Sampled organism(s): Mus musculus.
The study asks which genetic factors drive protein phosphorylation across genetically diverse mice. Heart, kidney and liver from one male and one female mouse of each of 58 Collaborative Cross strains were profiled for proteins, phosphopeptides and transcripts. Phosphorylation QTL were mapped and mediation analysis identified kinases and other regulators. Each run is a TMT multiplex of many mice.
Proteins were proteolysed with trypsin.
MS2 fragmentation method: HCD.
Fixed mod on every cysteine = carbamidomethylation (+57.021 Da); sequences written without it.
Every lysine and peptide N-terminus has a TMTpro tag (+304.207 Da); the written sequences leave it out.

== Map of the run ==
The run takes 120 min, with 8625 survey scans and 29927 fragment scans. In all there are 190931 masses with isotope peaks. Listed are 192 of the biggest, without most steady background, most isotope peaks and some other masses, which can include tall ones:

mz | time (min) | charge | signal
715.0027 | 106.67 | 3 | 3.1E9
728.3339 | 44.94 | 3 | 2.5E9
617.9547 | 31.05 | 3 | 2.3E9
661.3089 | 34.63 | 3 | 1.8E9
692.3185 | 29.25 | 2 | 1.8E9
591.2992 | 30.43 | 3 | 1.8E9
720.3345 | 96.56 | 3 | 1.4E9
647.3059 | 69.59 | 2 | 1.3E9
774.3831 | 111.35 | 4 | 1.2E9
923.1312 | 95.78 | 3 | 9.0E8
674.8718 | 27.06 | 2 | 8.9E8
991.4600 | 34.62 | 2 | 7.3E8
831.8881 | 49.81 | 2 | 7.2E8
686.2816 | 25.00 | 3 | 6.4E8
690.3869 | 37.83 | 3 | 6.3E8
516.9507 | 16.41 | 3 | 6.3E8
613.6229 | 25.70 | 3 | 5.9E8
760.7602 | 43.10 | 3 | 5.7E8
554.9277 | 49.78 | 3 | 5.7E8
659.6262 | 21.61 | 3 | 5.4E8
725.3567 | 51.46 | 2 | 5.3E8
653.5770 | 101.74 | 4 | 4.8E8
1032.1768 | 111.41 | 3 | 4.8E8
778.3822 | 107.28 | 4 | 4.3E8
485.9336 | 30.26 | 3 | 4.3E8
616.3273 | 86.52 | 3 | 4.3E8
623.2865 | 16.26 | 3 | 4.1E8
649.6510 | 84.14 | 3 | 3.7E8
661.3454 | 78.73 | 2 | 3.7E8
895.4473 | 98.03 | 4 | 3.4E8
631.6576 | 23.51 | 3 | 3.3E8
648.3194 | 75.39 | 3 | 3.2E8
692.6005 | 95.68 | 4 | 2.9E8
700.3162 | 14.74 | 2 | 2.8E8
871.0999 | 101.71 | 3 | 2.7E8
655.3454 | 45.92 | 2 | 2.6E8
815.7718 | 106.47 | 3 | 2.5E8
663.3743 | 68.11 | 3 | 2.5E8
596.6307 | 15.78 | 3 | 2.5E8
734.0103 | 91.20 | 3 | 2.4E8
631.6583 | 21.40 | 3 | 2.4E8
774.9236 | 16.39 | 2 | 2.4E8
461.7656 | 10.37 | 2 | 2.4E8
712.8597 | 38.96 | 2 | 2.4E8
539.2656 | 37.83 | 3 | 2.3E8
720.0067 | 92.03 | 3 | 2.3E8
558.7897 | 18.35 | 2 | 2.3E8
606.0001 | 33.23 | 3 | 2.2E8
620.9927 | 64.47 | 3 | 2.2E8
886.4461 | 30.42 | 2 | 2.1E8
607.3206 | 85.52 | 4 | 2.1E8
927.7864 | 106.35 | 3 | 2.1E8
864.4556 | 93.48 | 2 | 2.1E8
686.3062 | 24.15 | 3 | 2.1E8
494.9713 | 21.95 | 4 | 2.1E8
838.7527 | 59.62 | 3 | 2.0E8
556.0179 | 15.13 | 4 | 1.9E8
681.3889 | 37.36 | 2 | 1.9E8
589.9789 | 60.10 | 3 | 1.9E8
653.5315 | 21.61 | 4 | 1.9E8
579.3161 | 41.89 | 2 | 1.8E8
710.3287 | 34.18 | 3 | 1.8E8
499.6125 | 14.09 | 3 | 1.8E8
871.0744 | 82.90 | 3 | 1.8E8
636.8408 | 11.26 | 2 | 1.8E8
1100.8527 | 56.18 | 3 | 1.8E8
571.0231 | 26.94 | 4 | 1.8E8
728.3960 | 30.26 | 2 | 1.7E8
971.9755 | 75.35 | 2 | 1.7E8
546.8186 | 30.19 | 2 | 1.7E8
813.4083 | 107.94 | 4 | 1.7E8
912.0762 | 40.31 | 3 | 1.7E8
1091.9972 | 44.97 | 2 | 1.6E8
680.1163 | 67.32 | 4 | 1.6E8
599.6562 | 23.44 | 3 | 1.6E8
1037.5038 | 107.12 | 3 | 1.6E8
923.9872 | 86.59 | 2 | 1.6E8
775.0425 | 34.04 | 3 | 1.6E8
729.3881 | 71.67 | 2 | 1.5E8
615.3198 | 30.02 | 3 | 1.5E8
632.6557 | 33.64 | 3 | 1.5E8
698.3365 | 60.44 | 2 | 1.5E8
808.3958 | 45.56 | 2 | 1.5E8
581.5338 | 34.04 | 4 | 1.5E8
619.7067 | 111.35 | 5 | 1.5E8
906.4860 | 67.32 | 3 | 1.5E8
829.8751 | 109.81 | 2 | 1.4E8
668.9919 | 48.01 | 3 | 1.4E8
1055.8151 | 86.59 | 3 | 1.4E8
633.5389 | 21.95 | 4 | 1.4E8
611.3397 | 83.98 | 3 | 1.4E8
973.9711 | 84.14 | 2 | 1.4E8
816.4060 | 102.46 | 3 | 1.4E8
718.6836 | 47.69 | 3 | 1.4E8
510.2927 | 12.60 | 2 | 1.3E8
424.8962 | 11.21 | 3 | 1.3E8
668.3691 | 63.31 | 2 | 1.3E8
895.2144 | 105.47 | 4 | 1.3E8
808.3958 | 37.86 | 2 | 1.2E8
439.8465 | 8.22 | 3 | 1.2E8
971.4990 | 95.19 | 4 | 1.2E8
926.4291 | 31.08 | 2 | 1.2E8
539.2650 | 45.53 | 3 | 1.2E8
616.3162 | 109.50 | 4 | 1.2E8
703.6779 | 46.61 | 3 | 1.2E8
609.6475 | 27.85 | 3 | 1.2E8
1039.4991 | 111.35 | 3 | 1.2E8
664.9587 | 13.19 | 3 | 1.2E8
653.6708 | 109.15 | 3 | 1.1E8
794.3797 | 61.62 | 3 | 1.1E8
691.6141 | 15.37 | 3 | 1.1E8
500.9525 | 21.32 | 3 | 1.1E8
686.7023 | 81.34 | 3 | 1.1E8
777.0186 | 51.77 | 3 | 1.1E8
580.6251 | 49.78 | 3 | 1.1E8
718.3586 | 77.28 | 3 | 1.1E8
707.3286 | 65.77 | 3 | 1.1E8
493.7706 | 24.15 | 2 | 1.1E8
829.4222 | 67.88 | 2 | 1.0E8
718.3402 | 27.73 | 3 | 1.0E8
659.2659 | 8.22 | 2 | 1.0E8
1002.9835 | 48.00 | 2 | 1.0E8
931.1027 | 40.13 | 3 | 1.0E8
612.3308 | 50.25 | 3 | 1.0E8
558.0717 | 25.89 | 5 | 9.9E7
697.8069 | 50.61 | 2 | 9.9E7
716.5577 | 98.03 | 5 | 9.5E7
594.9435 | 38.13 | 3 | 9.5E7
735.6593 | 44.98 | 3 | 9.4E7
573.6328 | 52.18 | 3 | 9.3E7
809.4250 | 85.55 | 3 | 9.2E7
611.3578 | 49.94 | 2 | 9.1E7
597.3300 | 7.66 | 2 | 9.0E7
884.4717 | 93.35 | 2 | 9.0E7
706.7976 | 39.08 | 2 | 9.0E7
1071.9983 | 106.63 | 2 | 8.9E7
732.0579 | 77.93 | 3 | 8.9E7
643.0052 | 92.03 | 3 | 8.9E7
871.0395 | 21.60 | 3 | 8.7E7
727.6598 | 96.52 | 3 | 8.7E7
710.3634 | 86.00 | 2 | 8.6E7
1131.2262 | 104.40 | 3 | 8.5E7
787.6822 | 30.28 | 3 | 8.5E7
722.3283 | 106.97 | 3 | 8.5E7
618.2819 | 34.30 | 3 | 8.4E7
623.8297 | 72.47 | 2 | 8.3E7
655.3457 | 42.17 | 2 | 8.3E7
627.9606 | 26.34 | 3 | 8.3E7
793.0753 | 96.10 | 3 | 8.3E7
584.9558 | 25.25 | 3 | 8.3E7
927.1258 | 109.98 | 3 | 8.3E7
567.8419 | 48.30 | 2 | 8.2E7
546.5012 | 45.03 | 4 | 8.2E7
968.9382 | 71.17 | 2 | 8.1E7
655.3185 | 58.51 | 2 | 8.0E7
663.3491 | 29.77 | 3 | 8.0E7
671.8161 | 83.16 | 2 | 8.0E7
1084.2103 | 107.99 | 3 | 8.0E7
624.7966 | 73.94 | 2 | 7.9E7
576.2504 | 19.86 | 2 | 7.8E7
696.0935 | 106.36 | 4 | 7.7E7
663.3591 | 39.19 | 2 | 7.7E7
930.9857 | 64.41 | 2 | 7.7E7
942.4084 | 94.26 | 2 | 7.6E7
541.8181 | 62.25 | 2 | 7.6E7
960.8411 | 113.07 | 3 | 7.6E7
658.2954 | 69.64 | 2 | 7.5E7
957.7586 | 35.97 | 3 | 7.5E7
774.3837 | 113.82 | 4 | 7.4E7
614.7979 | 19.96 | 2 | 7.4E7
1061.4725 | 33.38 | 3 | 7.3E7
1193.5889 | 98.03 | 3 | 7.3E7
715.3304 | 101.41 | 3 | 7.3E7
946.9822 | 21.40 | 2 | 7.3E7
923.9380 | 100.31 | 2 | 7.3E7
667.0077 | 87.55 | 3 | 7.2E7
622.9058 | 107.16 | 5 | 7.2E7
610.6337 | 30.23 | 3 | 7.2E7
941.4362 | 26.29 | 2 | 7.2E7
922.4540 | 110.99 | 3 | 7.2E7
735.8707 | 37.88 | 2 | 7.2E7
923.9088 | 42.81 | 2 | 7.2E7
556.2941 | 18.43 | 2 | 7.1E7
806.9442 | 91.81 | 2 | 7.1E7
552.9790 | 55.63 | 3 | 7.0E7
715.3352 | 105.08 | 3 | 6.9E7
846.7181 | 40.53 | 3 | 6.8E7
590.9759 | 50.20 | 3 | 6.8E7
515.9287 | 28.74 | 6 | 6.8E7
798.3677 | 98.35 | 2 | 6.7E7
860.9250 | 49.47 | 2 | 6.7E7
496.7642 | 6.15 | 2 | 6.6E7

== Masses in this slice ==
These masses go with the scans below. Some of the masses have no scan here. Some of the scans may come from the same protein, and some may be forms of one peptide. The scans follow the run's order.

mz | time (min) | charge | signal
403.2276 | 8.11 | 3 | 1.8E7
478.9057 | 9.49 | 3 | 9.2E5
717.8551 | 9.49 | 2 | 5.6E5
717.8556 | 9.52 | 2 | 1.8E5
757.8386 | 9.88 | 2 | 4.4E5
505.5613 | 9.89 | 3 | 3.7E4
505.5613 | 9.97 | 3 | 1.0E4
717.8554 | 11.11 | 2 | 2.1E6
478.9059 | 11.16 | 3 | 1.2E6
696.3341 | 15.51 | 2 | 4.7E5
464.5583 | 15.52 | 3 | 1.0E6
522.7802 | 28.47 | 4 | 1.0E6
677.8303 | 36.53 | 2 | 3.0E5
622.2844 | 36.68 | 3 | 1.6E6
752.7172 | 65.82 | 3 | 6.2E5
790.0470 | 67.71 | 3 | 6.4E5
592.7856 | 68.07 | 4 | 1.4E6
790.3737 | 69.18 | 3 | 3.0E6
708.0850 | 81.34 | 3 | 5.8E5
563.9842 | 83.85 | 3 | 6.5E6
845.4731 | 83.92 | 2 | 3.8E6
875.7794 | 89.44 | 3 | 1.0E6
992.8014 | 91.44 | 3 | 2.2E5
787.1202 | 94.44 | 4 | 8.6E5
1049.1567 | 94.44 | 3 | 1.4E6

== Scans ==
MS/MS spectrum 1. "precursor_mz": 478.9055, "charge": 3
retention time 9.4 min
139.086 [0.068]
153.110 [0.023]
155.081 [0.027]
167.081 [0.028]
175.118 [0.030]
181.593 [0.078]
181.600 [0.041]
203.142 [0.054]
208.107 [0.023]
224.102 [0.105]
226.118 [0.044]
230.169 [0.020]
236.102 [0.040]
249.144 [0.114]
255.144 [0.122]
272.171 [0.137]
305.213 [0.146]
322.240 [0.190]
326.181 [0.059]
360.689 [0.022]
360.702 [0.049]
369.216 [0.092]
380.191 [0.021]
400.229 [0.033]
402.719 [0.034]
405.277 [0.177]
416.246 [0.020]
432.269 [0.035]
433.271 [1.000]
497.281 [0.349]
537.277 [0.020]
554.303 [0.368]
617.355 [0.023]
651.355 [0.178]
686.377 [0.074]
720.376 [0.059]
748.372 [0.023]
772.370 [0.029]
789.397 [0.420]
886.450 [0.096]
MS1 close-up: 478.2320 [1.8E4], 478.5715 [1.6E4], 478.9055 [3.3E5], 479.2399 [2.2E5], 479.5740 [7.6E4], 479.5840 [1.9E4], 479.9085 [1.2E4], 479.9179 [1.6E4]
Interpretation: QPSS[Phospho]PGPQPR, probability 98%
Ions assigned: [(155.081, "int PG"), (175.118, "y1"), (226.118, "int PQ"), (249.144, "y4^2"), (255.144, "y2-17"), (272.171, "y2"), (305.213, "whole tag"), (326.181, "y6^2"), (360.689, "y7-98^2"), (380.191, "int PGPQ"), (400.229, "y3"), (405.277, "a1"), (433.271, "b1"), (497.281, "y4"), (537.277, "y5-17"), (554.303, "y5"), (617.355, "b3"), (651.355, "y6"), (686.377, "b4-98"), (720.376, "y7-98")]

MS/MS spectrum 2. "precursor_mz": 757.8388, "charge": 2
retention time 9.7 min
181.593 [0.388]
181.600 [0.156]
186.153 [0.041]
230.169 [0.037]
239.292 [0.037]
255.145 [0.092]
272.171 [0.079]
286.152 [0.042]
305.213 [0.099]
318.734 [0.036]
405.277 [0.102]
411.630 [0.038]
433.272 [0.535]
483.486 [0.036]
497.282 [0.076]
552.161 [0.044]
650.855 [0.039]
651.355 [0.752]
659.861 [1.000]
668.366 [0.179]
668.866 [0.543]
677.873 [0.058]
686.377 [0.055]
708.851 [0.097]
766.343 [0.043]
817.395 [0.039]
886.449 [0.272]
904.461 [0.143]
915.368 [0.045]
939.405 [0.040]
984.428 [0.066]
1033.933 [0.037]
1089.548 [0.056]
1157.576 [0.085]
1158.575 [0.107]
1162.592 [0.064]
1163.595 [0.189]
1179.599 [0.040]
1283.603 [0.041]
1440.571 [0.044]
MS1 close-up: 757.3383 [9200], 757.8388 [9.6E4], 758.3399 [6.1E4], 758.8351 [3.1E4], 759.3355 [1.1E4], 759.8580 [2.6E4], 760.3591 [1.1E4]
Relative to scan 1, this peptide measures about 79.97 Da heavier. The peaks in common include that scan's b1, y2, y4 and y6.
Interpretation: QPS[Phospho]S[Phospho]PGPQPR, probability 90%
Ions assigned: [(255.145, "y2-17"), (272.171, "y2"), (305.213, "whole tag"), (405.277, "a1"), (433.272, "b1"), (497.282, "y4"), (651.355, "y6"), (708.851, "parent-98^2"), (766.343, "b4-98"), (984.428, "y9-98")]

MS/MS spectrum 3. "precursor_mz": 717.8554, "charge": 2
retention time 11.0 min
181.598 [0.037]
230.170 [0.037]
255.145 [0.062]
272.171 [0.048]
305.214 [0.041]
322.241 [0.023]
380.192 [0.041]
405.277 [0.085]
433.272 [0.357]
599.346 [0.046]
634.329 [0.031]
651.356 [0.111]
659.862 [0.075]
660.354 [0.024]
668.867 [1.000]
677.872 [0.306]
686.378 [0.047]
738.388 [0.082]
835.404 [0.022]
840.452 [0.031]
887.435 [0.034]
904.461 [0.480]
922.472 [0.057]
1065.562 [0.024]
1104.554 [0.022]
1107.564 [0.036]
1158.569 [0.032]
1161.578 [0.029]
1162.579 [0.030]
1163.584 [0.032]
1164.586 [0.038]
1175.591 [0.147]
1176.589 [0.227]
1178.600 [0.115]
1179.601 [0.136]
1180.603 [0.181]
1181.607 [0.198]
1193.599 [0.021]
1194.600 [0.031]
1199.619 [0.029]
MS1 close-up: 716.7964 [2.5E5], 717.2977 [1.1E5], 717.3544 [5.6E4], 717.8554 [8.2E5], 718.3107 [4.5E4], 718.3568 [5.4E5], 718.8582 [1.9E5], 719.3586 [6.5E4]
The same neutral mass as scan 1, at another charge, but 2 min later. A modification may sit on another residue here, which would move the fragments between the two sites. The peaks in common include scan 1's b1, y2 and y6.
Interpretation: QPS[Phospho]SPGPQPR, probability 95%
Ions assigned: [(255.145, "y2-17"), (272.171, "y2"), (305.214, "whole tag"), (380.192, "int PGPQ"), (405.277, "a1"), (433.272, "b1"), (599.346, "b3-98"), (634.329, "y6-17"), (651.356, "y6"), (668.867, "parent-98^2"), (686.378, "b4-98"), (738.388, "y7"), (840.452, "b6-98"), (904.461, "y9-98"), (1065.562, "b8-98")]

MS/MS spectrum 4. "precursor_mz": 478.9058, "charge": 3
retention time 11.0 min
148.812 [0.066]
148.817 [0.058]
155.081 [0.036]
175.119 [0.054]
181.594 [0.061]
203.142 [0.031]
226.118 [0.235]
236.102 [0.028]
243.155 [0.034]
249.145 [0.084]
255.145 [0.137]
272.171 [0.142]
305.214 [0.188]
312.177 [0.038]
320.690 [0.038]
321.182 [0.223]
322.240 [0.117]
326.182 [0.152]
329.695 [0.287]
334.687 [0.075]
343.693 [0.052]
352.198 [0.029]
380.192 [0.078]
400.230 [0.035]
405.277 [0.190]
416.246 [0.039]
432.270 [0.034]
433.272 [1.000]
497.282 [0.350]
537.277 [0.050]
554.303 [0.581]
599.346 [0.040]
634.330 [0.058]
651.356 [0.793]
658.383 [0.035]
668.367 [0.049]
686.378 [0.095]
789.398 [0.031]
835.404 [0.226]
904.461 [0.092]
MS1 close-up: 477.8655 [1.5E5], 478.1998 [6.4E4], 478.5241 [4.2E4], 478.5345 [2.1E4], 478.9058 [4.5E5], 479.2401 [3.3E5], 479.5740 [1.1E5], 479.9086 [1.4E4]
Same neutral mass as scan 3, at another charge and at about the same time. A modification may sit on another residue here, which would move the fragments between the two sites. The peaks in common include scan 3's b1, y2 and y6.
Interpretation: QPSS[Phospho]PGPQPR, probability 60%; alternatively QPS[Phospho]SPGPQPR, probability 40%
Localization is not certain.
Ions assigned (first sequence): [(155.081, "int PG"), (175.119, "y1"), (226.118, "int PQ"), (249.145, "y4^2"), (255.145, "y2-17"), (272.171, "y2"), (305.214, "whole tag"), (326.182, "y6^2"), (380.192, "int PGPQ"), (400.230, "y3"), (405.277, "a1"), (433.272, "b1"), (497.282, "y4"), (537.277, "y5-17"), (554.303, "y5"), (599.346, "b3-18"), (634.330, "y6-17"), (651.356, "y6"), (686.378, "b4-98"), (904.461, "y9-98")]

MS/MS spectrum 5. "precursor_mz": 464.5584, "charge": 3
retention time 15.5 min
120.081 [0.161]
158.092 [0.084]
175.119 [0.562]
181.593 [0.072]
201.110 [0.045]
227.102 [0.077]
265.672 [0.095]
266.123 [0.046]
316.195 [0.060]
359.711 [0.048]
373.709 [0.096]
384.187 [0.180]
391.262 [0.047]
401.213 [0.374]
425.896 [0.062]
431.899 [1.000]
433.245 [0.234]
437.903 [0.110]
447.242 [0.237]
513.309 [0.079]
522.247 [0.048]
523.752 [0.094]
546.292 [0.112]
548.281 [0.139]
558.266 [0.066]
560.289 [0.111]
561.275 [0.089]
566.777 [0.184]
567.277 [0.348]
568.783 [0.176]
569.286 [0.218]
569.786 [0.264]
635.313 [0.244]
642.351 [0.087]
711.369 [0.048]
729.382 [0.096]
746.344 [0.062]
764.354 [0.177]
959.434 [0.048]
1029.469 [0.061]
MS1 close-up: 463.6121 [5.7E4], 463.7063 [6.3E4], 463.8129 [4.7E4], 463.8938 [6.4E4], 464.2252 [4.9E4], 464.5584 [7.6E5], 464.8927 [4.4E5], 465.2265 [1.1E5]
Interpretation: S[Phospho]RESFPER, probability 99%
Ions assigned: [(120.081, "immonium F"), (158.092, "y1-17"), (175.119, "y1"), (201.110, "y3^2"), (227.102, "int PE"), (265.672, "b2-98^2"), (373.709, "b4-98^2"), (384.187, "y3-17"), (401.213, "y3"), (431.899, "parent-98^3"), (447.242, "b5-98^2"), (548.281, "y4"), (560.289, "b7-98^2"), (635.313, "y5"), (746.344, "y6-18"), (764.354, "y6")]

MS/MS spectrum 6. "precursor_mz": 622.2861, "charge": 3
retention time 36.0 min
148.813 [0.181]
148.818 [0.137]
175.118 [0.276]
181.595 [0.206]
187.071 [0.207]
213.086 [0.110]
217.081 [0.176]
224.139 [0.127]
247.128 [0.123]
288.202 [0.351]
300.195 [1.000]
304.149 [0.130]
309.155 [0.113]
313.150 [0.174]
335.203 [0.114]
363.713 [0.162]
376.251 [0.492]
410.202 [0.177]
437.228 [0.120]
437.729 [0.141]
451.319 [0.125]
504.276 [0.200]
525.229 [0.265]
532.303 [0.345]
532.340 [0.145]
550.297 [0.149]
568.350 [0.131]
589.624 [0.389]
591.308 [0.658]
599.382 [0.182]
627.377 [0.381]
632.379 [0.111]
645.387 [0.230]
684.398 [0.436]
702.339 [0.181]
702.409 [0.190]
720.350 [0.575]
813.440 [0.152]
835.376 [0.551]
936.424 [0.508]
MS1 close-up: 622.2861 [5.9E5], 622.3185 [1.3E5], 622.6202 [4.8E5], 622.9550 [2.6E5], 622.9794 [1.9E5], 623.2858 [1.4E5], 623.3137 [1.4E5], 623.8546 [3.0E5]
Interpretation: ASS[Phospho]LGETDESSELR, probability 70%; alternatively AS[Phospho]SLGETDESSELR, probability 25%
Localization is not certain.
Ions assigned (first sequence): [(175.118, "y1"), (187.071, "int GE"), (217.081, "int TD"), (288.202, "y2"), (376.251, "b1"), (504.276, "y4"), (532.303, "b3-98"), (589.624, "parent-98^3"), (591.308, "y5"), (645.387, "b4-98"), (702.339, "y6-18"), (702.409, "b5-98"), (720.350, "y6"), (835.376, "y7"), (936.424, "y8")]

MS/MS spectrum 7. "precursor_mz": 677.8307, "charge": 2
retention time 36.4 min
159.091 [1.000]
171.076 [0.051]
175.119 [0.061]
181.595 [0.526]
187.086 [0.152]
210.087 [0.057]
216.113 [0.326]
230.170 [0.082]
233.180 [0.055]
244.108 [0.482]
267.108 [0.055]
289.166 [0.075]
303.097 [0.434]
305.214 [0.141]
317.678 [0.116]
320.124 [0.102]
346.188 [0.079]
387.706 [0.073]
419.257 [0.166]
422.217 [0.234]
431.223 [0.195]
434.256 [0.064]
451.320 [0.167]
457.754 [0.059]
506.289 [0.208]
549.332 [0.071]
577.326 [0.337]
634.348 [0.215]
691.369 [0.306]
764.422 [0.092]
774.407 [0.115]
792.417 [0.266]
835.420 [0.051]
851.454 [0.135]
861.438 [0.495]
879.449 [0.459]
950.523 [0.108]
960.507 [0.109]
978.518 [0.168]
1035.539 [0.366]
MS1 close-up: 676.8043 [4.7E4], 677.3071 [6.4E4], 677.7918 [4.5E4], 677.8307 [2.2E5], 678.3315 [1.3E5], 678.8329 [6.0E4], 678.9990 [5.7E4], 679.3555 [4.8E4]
Interpretation: NSAGGTSVGWD, probability 99%
Ions assigned: [(159.091, "immonium W"), (216.113, "int GW-28"), (244.108, "int GW"), (305.214, "whole tag"), (320.124, "y2"), (419.257, "b1"), (506.289, "b2"), (549.332, "a3"), (577.326, "b3"), (634.348, "b4"), (691.369, "b5"), (764.422, "a6"), (774.407, "b6-18"), (792.417, "b6"), (851.454, "a7"), (861.438, "b7-18"), (879.449, "b7"), (950.523, "a8"), (960.507, "b8-18"), (978.518, "b8"), (1035.539, "b9")]

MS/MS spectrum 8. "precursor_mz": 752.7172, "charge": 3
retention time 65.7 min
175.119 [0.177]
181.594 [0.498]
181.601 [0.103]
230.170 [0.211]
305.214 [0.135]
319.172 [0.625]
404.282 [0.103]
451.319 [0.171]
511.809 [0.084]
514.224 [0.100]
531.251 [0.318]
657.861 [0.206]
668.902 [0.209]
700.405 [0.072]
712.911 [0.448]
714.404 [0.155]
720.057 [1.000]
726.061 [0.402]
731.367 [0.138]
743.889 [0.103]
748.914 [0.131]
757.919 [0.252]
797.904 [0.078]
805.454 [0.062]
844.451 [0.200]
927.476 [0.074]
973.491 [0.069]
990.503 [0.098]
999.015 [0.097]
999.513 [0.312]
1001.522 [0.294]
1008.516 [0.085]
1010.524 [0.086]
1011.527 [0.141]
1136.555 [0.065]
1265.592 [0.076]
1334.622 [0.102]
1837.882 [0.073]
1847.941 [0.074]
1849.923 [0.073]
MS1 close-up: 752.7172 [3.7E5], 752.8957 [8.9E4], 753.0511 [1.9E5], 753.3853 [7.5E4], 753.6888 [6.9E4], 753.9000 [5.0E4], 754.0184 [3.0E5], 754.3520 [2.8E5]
Interpretation: SKS[Phospho]EYELSIPDSGR, probability 60%; alternatively S[Phospho]KSEYELSIPDSGR, probability 35%
Localization is not certain.
Ions assigned (first sequence): [(175.119, "y1"), (305.214, "whole tag"), (319.172, "y3"), (511.809, "b4-98^2"), (514.224, "y5-17"), (531.251, "y5"), (657.861, "b6-98^2"), (714.404, "b7-98^2"), (720.057, "parent-98^3"), (731.367, "y7"), (757.919, "b8-98^2"), (797.904, "b8-18^2"), (844.451, "y8"), (973.491, "y9"), (1136.555, "y10"), (1265.592, "y11"), (1334.622, "y12-98")]

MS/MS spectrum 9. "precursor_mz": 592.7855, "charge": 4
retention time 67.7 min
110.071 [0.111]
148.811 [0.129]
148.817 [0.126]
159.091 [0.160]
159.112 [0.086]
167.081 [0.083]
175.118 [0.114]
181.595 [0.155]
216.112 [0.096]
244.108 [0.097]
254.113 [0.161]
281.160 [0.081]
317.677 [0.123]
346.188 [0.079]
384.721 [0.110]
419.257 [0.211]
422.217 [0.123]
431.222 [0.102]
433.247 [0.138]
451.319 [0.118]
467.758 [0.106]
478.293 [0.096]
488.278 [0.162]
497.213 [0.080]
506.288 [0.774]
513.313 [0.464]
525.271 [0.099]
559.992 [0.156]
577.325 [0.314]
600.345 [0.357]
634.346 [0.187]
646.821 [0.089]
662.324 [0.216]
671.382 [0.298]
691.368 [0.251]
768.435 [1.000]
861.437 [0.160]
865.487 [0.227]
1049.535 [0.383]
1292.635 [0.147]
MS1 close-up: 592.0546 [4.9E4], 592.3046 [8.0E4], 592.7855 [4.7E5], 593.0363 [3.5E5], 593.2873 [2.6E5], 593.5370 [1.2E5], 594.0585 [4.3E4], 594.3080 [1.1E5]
Compared with scan 7, this peptide measures about 1013.47 Da heavier. The peaks in common include that scan's b1, b2, b3, b4 and b5.
Interpretation: NSAGGTSVGWDS[Phospho]PPASPLQR, probability 99%
Ions assigned: [(159.091, "immonium W"), (175.118, "y1"), (216.112, "int GW-28"), (244.108, "int GW"), (384.721, "y7^2"), (419.257, "b1"), (433.247, "y8^2"), (467.758, "y9-98^2"), (478.293, "a2"), (488.278, "b2-18"), (506.288, "b2"), (513.313, "y4"), (525.271, "y10-98^2"), (577.325, "b3"), (600.345, "y5"), (634.346, "b4"), (646.821, "y12-98^2"), (671.382, "y6"), (691.368, "b5"), (768.435, "y7"), (861.437, "b7-18"), (865.487, "y8"), (1049.535, "y10-98"), (1292.635, "y12-98")]

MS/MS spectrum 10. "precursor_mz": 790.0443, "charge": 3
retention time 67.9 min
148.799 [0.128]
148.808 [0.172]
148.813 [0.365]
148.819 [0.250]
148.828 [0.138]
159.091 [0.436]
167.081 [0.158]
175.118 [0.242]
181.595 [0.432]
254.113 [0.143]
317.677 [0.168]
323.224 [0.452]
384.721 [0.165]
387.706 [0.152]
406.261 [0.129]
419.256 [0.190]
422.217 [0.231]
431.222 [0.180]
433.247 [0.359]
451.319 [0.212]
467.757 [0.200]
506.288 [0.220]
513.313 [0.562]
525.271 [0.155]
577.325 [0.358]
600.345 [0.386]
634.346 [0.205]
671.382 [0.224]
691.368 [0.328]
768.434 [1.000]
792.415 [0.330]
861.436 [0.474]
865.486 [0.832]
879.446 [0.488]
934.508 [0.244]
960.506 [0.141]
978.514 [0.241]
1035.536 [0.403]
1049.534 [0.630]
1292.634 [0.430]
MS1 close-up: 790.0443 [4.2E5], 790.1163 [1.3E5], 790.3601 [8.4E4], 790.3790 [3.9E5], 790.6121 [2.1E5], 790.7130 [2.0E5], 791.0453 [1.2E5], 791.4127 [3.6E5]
Same neutral mass as scan 9, in a different charge state and at about the same time. The peaks in common include that scan's y1, y4, y5, y6, y7, y7^2, y8 and y8^2.
Interpretation: NSAGGTSVGWDS[Phospho]PPASPLQR, probability 99%
Ions assigned: [(159.091, "immonium W"), (175.118, "y1"), (384.721, "y7^2"), (419.256, "b1"), (433.247, "y8^2"), (467.757, "y9-98^2"), (506.288, "b2"), (513.313, "y4"), (525.271, "y10-98^2"), (577.325, "b3"), (600.345, "y5"), (634.346, "b4"), (671.382, "y6"), (691.368, "b5"), (768.434, "y7"), (792.415, "b6"), (861.436, "b7-18"), (865.486, "y8"), (879.446, "b7"), (934.508, "y9-98"), (960.506, "b8-18"), (978.514, "b8"), (1035.536, "b9"), (1049.534, "y10-98"), (1292.634, "y12-98")]

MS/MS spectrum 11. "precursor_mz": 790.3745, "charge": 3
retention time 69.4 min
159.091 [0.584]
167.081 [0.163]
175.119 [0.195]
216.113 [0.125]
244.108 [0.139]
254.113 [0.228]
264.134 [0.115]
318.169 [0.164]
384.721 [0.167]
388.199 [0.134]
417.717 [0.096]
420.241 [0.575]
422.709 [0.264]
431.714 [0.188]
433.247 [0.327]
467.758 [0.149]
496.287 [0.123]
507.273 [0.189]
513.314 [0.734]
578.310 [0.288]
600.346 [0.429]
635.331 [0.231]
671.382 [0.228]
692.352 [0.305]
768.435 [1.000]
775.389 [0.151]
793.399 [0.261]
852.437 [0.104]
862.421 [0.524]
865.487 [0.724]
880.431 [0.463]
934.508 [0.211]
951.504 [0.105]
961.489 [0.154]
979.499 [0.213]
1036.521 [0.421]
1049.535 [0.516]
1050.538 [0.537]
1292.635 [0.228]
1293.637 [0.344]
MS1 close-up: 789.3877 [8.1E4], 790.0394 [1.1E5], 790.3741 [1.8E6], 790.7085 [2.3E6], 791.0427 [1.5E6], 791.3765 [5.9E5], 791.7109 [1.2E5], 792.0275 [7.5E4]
Against scan 9, the neutral mass is about 0.99 Da heavier. Recurring here: that scan's y1, y4, y5, y6, y7, y7^2, y8 and y8^2. Shifted by that mass: that scan's b1 to 420.241.
Interpretation: N[Deamidated]S[Phospho]AGGTSVGWDSPPASPLQR, probability 80%; alternatively something else, probability 20%
Ions assigned: [(159.091, "immonium W"), (175.119, "y1"), (216.113, "int GW-28"), (244.108, "int GW"), (384.721, "y7^2"), (420.241, "b1"), (433.247, "y8^2"), (467.758, "y9-18^2"), (496.287, "y4-17"), (513.314, "y4"), (600.346, "y5"), (671.382, "y6"), (768.435, "y7"), (775.389, "b6-98"), (862.421, "b7-98"), (865.487, "y8"), (934.508, "y9-18"), (961.489, "b8-98"), (1049.535, "y10-18"), (1050.538, "y10-18 13C"), (1292.635, "y12-18"), (1293.637, "y12-18 13C")]

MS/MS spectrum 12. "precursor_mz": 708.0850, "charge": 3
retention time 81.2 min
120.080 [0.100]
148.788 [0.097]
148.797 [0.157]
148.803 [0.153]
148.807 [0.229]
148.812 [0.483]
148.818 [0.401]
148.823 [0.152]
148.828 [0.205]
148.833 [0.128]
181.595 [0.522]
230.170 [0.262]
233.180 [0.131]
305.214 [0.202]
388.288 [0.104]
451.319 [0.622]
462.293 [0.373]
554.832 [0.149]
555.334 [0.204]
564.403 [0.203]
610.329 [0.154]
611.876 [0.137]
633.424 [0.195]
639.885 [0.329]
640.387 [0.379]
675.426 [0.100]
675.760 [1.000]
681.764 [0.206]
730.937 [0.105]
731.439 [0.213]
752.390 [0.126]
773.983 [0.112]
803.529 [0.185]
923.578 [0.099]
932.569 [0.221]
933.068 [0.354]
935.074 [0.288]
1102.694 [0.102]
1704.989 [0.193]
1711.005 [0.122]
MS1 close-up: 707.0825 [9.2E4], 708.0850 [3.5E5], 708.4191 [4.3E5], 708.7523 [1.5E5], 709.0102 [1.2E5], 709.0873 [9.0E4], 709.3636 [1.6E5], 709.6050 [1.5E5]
Interpretation: KADAGGLGIS[Phospho]IK, probability 99%
Ions assigned: [(305.214, "whole tag"), (451.319, "y1"), (462.293, "b3^2"), (554.832, "b6^2"), (555.334, "b6^2 13C"), (564.403, "y2"), (633.424, "y3-98"), (639.885, "b8^2"), (640.387, "b8^2 13C"), (675.426, "parent-98^3"), (730.937, "b10-98^2"), (803.529, "y5-98"), (923.578, "b3")]

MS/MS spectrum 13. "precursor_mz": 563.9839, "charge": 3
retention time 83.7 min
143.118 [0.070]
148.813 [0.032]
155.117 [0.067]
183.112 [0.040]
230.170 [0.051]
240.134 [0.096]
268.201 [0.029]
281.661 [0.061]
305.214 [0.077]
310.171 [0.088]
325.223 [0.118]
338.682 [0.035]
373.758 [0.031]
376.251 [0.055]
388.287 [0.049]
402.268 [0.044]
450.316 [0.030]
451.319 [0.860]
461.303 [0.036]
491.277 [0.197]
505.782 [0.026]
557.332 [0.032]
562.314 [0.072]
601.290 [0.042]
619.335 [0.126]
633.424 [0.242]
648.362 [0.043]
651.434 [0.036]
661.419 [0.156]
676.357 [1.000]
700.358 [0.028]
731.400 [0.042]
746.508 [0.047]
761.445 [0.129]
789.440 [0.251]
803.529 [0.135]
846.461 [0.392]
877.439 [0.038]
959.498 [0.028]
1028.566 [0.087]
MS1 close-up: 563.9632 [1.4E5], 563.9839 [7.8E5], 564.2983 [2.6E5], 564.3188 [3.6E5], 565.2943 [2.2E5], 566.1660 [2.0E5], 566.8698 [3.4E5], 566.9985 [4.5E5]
Interpretation: ADAGGLGIS[Phospho]IK, probability 99%
Ions assigned: [(305.214, "whole tag"), (373.758, "y4-98^2"), (376.251, "b1"), (402.268, "y5-98^2"), (451.319, "y1"), (491.277, "b2"), (562.314, "b3"), (619.335, "b4"), (633.424, "y3-98"), (648.362, "a5"), (676.357, "b5"), (731.400, "y3"), (746.508, "y4-98"), (761.445, "a6"), (789.440, "b6"), (803.529, "y5-98"), (846.461, "b7"), (1028.566, "b9-98")]

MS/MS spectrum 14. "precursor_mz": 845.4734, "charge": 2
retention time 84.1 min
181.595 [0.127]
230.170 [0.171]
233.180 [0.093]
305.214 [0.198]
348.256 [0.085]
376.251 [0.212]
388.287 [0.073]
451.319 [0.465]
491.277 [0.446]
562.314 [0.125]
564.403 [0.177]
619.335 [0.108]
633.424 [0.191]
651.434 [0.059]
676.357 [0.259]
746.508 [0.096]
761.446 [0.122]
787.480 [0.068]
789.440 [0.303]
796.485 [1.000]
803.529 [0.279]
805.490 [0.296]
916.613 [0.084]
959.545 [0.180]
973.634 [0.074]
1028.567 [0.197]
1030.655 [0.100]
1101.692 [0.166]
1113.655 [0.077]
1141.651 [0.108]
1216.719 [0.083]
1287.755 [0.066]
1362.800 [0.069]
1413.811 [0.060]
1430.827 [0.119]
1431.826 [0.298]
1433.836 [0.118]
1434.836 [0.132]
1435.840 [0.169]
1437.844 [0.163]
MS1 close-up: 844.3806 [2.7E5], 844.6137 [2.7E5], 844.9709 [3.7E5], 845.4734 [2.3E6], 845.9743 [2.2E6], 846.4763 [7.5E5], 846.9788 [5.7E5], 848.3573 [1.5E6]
The same neutral mass as scan 13, at another charge and at about the same time. The peaks in common include scan 13's b1, b2, b3, b4, b5, b6 and y1.
Interpretation: ADAGGLGIS[Phospho]IK, probability 99%
Ions assigned: [(305.214, "whole tag"), (348.256, "a1"), (376.251, "b1"), (451.319, "y1"), (491.277, "b2"), (562.314, "b3"), (564.403, "y2"), (619.335, "b4"), (633.424, "y3-98"), (676.357, "b5"), (746.508, "y4-98"), (761.446, "a6"), (789.440, "b6"), (796.485, "parent-98^2"), (803.529, "y5-98"), (916.613, "y6-98"), (959.545, "b8"), (973.634, "y7-98"), (1028.567, "b9-98"), (1030.655, "y8-98"), (1101.692, "y9-98"), (1141.651, "b10-98"), (1216.719, "y10-98")]

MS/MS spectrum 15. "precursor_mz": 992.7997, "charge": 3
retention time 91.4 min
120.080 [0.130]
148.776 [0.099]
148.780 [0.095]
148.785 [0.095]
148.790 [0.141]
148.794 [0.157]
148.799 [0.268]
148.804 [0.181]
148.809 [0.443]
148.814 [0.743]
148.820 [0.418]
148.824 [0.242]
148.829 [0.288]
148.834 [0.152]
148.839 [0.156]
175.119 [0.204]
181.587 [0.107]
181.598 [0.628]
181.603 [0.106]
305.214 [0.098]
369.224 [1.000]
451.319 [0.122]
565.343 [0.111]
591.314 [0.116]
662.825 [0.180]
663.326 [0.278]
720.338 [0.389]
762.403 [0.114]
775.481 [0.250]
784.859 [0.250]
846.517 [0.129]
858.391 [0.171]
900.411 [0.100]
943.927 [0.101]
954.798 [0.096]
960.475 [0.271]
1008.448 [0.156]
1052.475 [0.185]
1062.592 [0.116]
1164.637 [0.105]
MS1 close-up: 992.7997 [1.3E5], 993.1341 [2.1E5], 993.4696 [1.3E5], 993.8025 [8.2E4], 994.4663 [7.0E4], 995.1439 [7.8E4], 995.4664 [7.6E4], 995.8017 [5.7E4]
Interpretation: GREDVSNFDDEFTSEAPILT[Phospho]PPR, probability 99%
Ions assigned: [(120.080, "immonium F"), (175.119, "y1"), (305.214, "whole tag"), (369.224, "y3"), (565.343, "y5-98"), (662.825, "b9^2"), (663.326, "y5"), (720.338, "b10^2"), (762.403, "b4"), (775.481, "y7-98"), (784.859, "b11^2"), (846.517, "y8-98"), (858.391, "b12^2"), (900.411, "b13-17^2"), (943.927, "b14-17^2"), (1008.448, "b15-17^2"), (1052.475, "b16^2"), (1062.592, "y10-98")]

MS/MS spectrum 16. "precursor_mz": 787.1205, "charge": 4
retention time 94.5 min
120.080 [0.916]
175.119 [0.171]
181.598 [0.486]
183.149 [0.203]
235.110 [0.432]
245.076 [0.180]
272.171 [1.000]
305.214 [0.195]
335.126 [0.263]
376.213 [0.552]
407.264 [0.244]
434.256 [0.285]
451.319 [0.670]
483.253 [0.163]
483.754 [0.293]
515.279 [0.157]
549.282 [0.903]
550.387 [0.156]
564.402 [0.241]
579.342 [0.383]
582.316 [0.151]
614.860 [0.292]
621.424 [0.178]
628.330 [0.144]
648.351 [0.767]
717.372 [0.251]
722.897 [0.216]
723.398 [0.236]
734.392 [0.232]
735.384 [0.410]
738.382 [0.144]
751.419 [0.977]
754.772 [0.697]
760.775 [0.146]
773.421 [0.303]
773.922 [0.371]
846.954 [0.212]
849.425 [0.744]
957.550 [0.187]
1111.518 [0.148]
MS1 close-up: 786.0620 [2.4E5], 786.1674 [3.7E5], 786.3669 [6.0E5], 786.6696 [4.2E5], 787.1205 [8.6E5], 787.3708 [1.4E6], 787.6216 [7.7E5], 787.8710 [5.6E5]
Interpretation: EDVSNFDDEFTSEAPILT[Phospho]PPREPR, probability 99%
Ions assigned: [(120.080, "immonium F"), (175.119, "y1"), (245.076, "int DE"), (272.171, "y2"), (305.214, "whole tag"), (376.213, "y6^2"), (434.256, "b1"), (549.282, "b2"), (579.342, "y10-98^2"), (614.860, "y11-98^2"), (628.330, "y10^2"), (648.351, "b3"), (717.372, "b4-18"), (722.897, "y13-98^2"), (723.398, "y13-98^2 13C"), (734.392, "y6-17"), (735.384, "b4"), (751.419, "y6"), (773.421, "y14-98^2"), (773.922, "y14-98^2 13C"), (846.954, "y15-98^2"), (849.425, "b5"), (1111.518, "b7")]

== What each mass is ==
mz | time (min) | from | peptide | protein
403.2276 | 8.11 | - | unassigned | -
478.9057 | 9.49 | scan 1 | QPSS[Phospho]PGPQPR | Snta1
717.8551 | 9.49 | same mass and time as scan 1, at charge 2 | QPSS[Phospho]PGPQPR | Snta1
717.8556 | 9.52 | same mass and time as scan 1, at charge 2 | QPSS[Phospho]PGPQPR | Snta1
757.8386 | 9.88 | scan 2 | QPS[Phospho]S[Phospho]PGPQPR | Snta1
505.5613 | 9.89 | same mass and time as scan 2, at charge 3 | QPS[Phospho]S[Phospho]PGPQPR | Snta1
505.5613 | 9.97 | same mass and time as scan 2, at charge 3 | QPS[Phospho]S[Phospho]PGPQPR | Snta1
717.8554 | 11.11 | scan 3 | QPS[Phospho]SPGPQPR | Snta1
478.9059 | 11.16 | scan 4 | QPSS[Phospho]PGPQPR (site uncertain) | Snta1
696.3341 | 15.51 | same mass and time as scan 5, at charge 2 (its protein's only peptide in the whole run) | S[Phospho]RESFPER | Serping1 (rests on one peptide)
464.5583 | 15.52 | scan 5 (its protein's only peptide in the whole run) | S[Phospho]RESFPER | Serping1 (rests on one peptide)
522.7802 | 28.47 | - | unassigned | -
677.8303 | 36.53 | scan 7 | NSAGGTSVGWD | Snta1
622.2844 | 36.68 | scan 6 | ASS[Phospho]LGETDESSELR (site uncertain) | Pkn2
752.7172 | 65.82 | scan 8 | SKS[Phospho]EYELSIPDSGR (site uncertain) | Pkn2
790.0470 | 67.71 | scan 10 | NSAGGTSVGWDS[Phospho]PPASPLQR | Snta1
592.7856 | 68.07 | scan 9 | NSAGGTSVGWDS[Phospho]PPASPLQR | Snta1
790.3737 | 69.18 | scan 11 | N[Deamidated]S[Phospho]AGGTSVGWDSPPASPLQR (uncertain) | Snta1, if the peptide is right
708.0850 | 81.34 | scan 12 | KADAGGLGIS[Phospho]IK | Snta1
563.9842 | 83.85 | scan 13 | ADAGGLGIS[Phospho]IK | Snta1
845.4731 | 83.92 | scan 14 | ADAGGLGIS[Phospho]IK | Snta1
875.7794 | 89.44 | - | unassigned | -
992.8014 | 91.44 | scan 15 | GREDVSNFDDEFTSEAPILT[Phospho]PPR | Pkn2
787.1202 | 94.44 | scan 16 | EDVSNFDDEFTSEAPILT[Phospho]PPREPR | Pkn2
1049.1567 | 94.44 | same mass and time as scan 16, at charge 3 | EDVSNFDDEFTSEAPILT[Phospho]PPREPR | Pkn2

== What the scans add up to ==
- Scans 1, 2, 3, 4, 7, 9, 10, 12, 13 and 14: 5 peptides of Alpha-1-syntrophin (Snta1, Q61234). These scans cover residues 86-97 and 172-201 of its 503 residues. Scan 11 may belong here too.
- Scans 6, 8, 15 and 16: 4 peptides of Serine/threonine-protein kinase N2 (Pkn2, Q8BWW9). These scans cover residues 580-593, 619-632 and 938-963 of its 983 residues.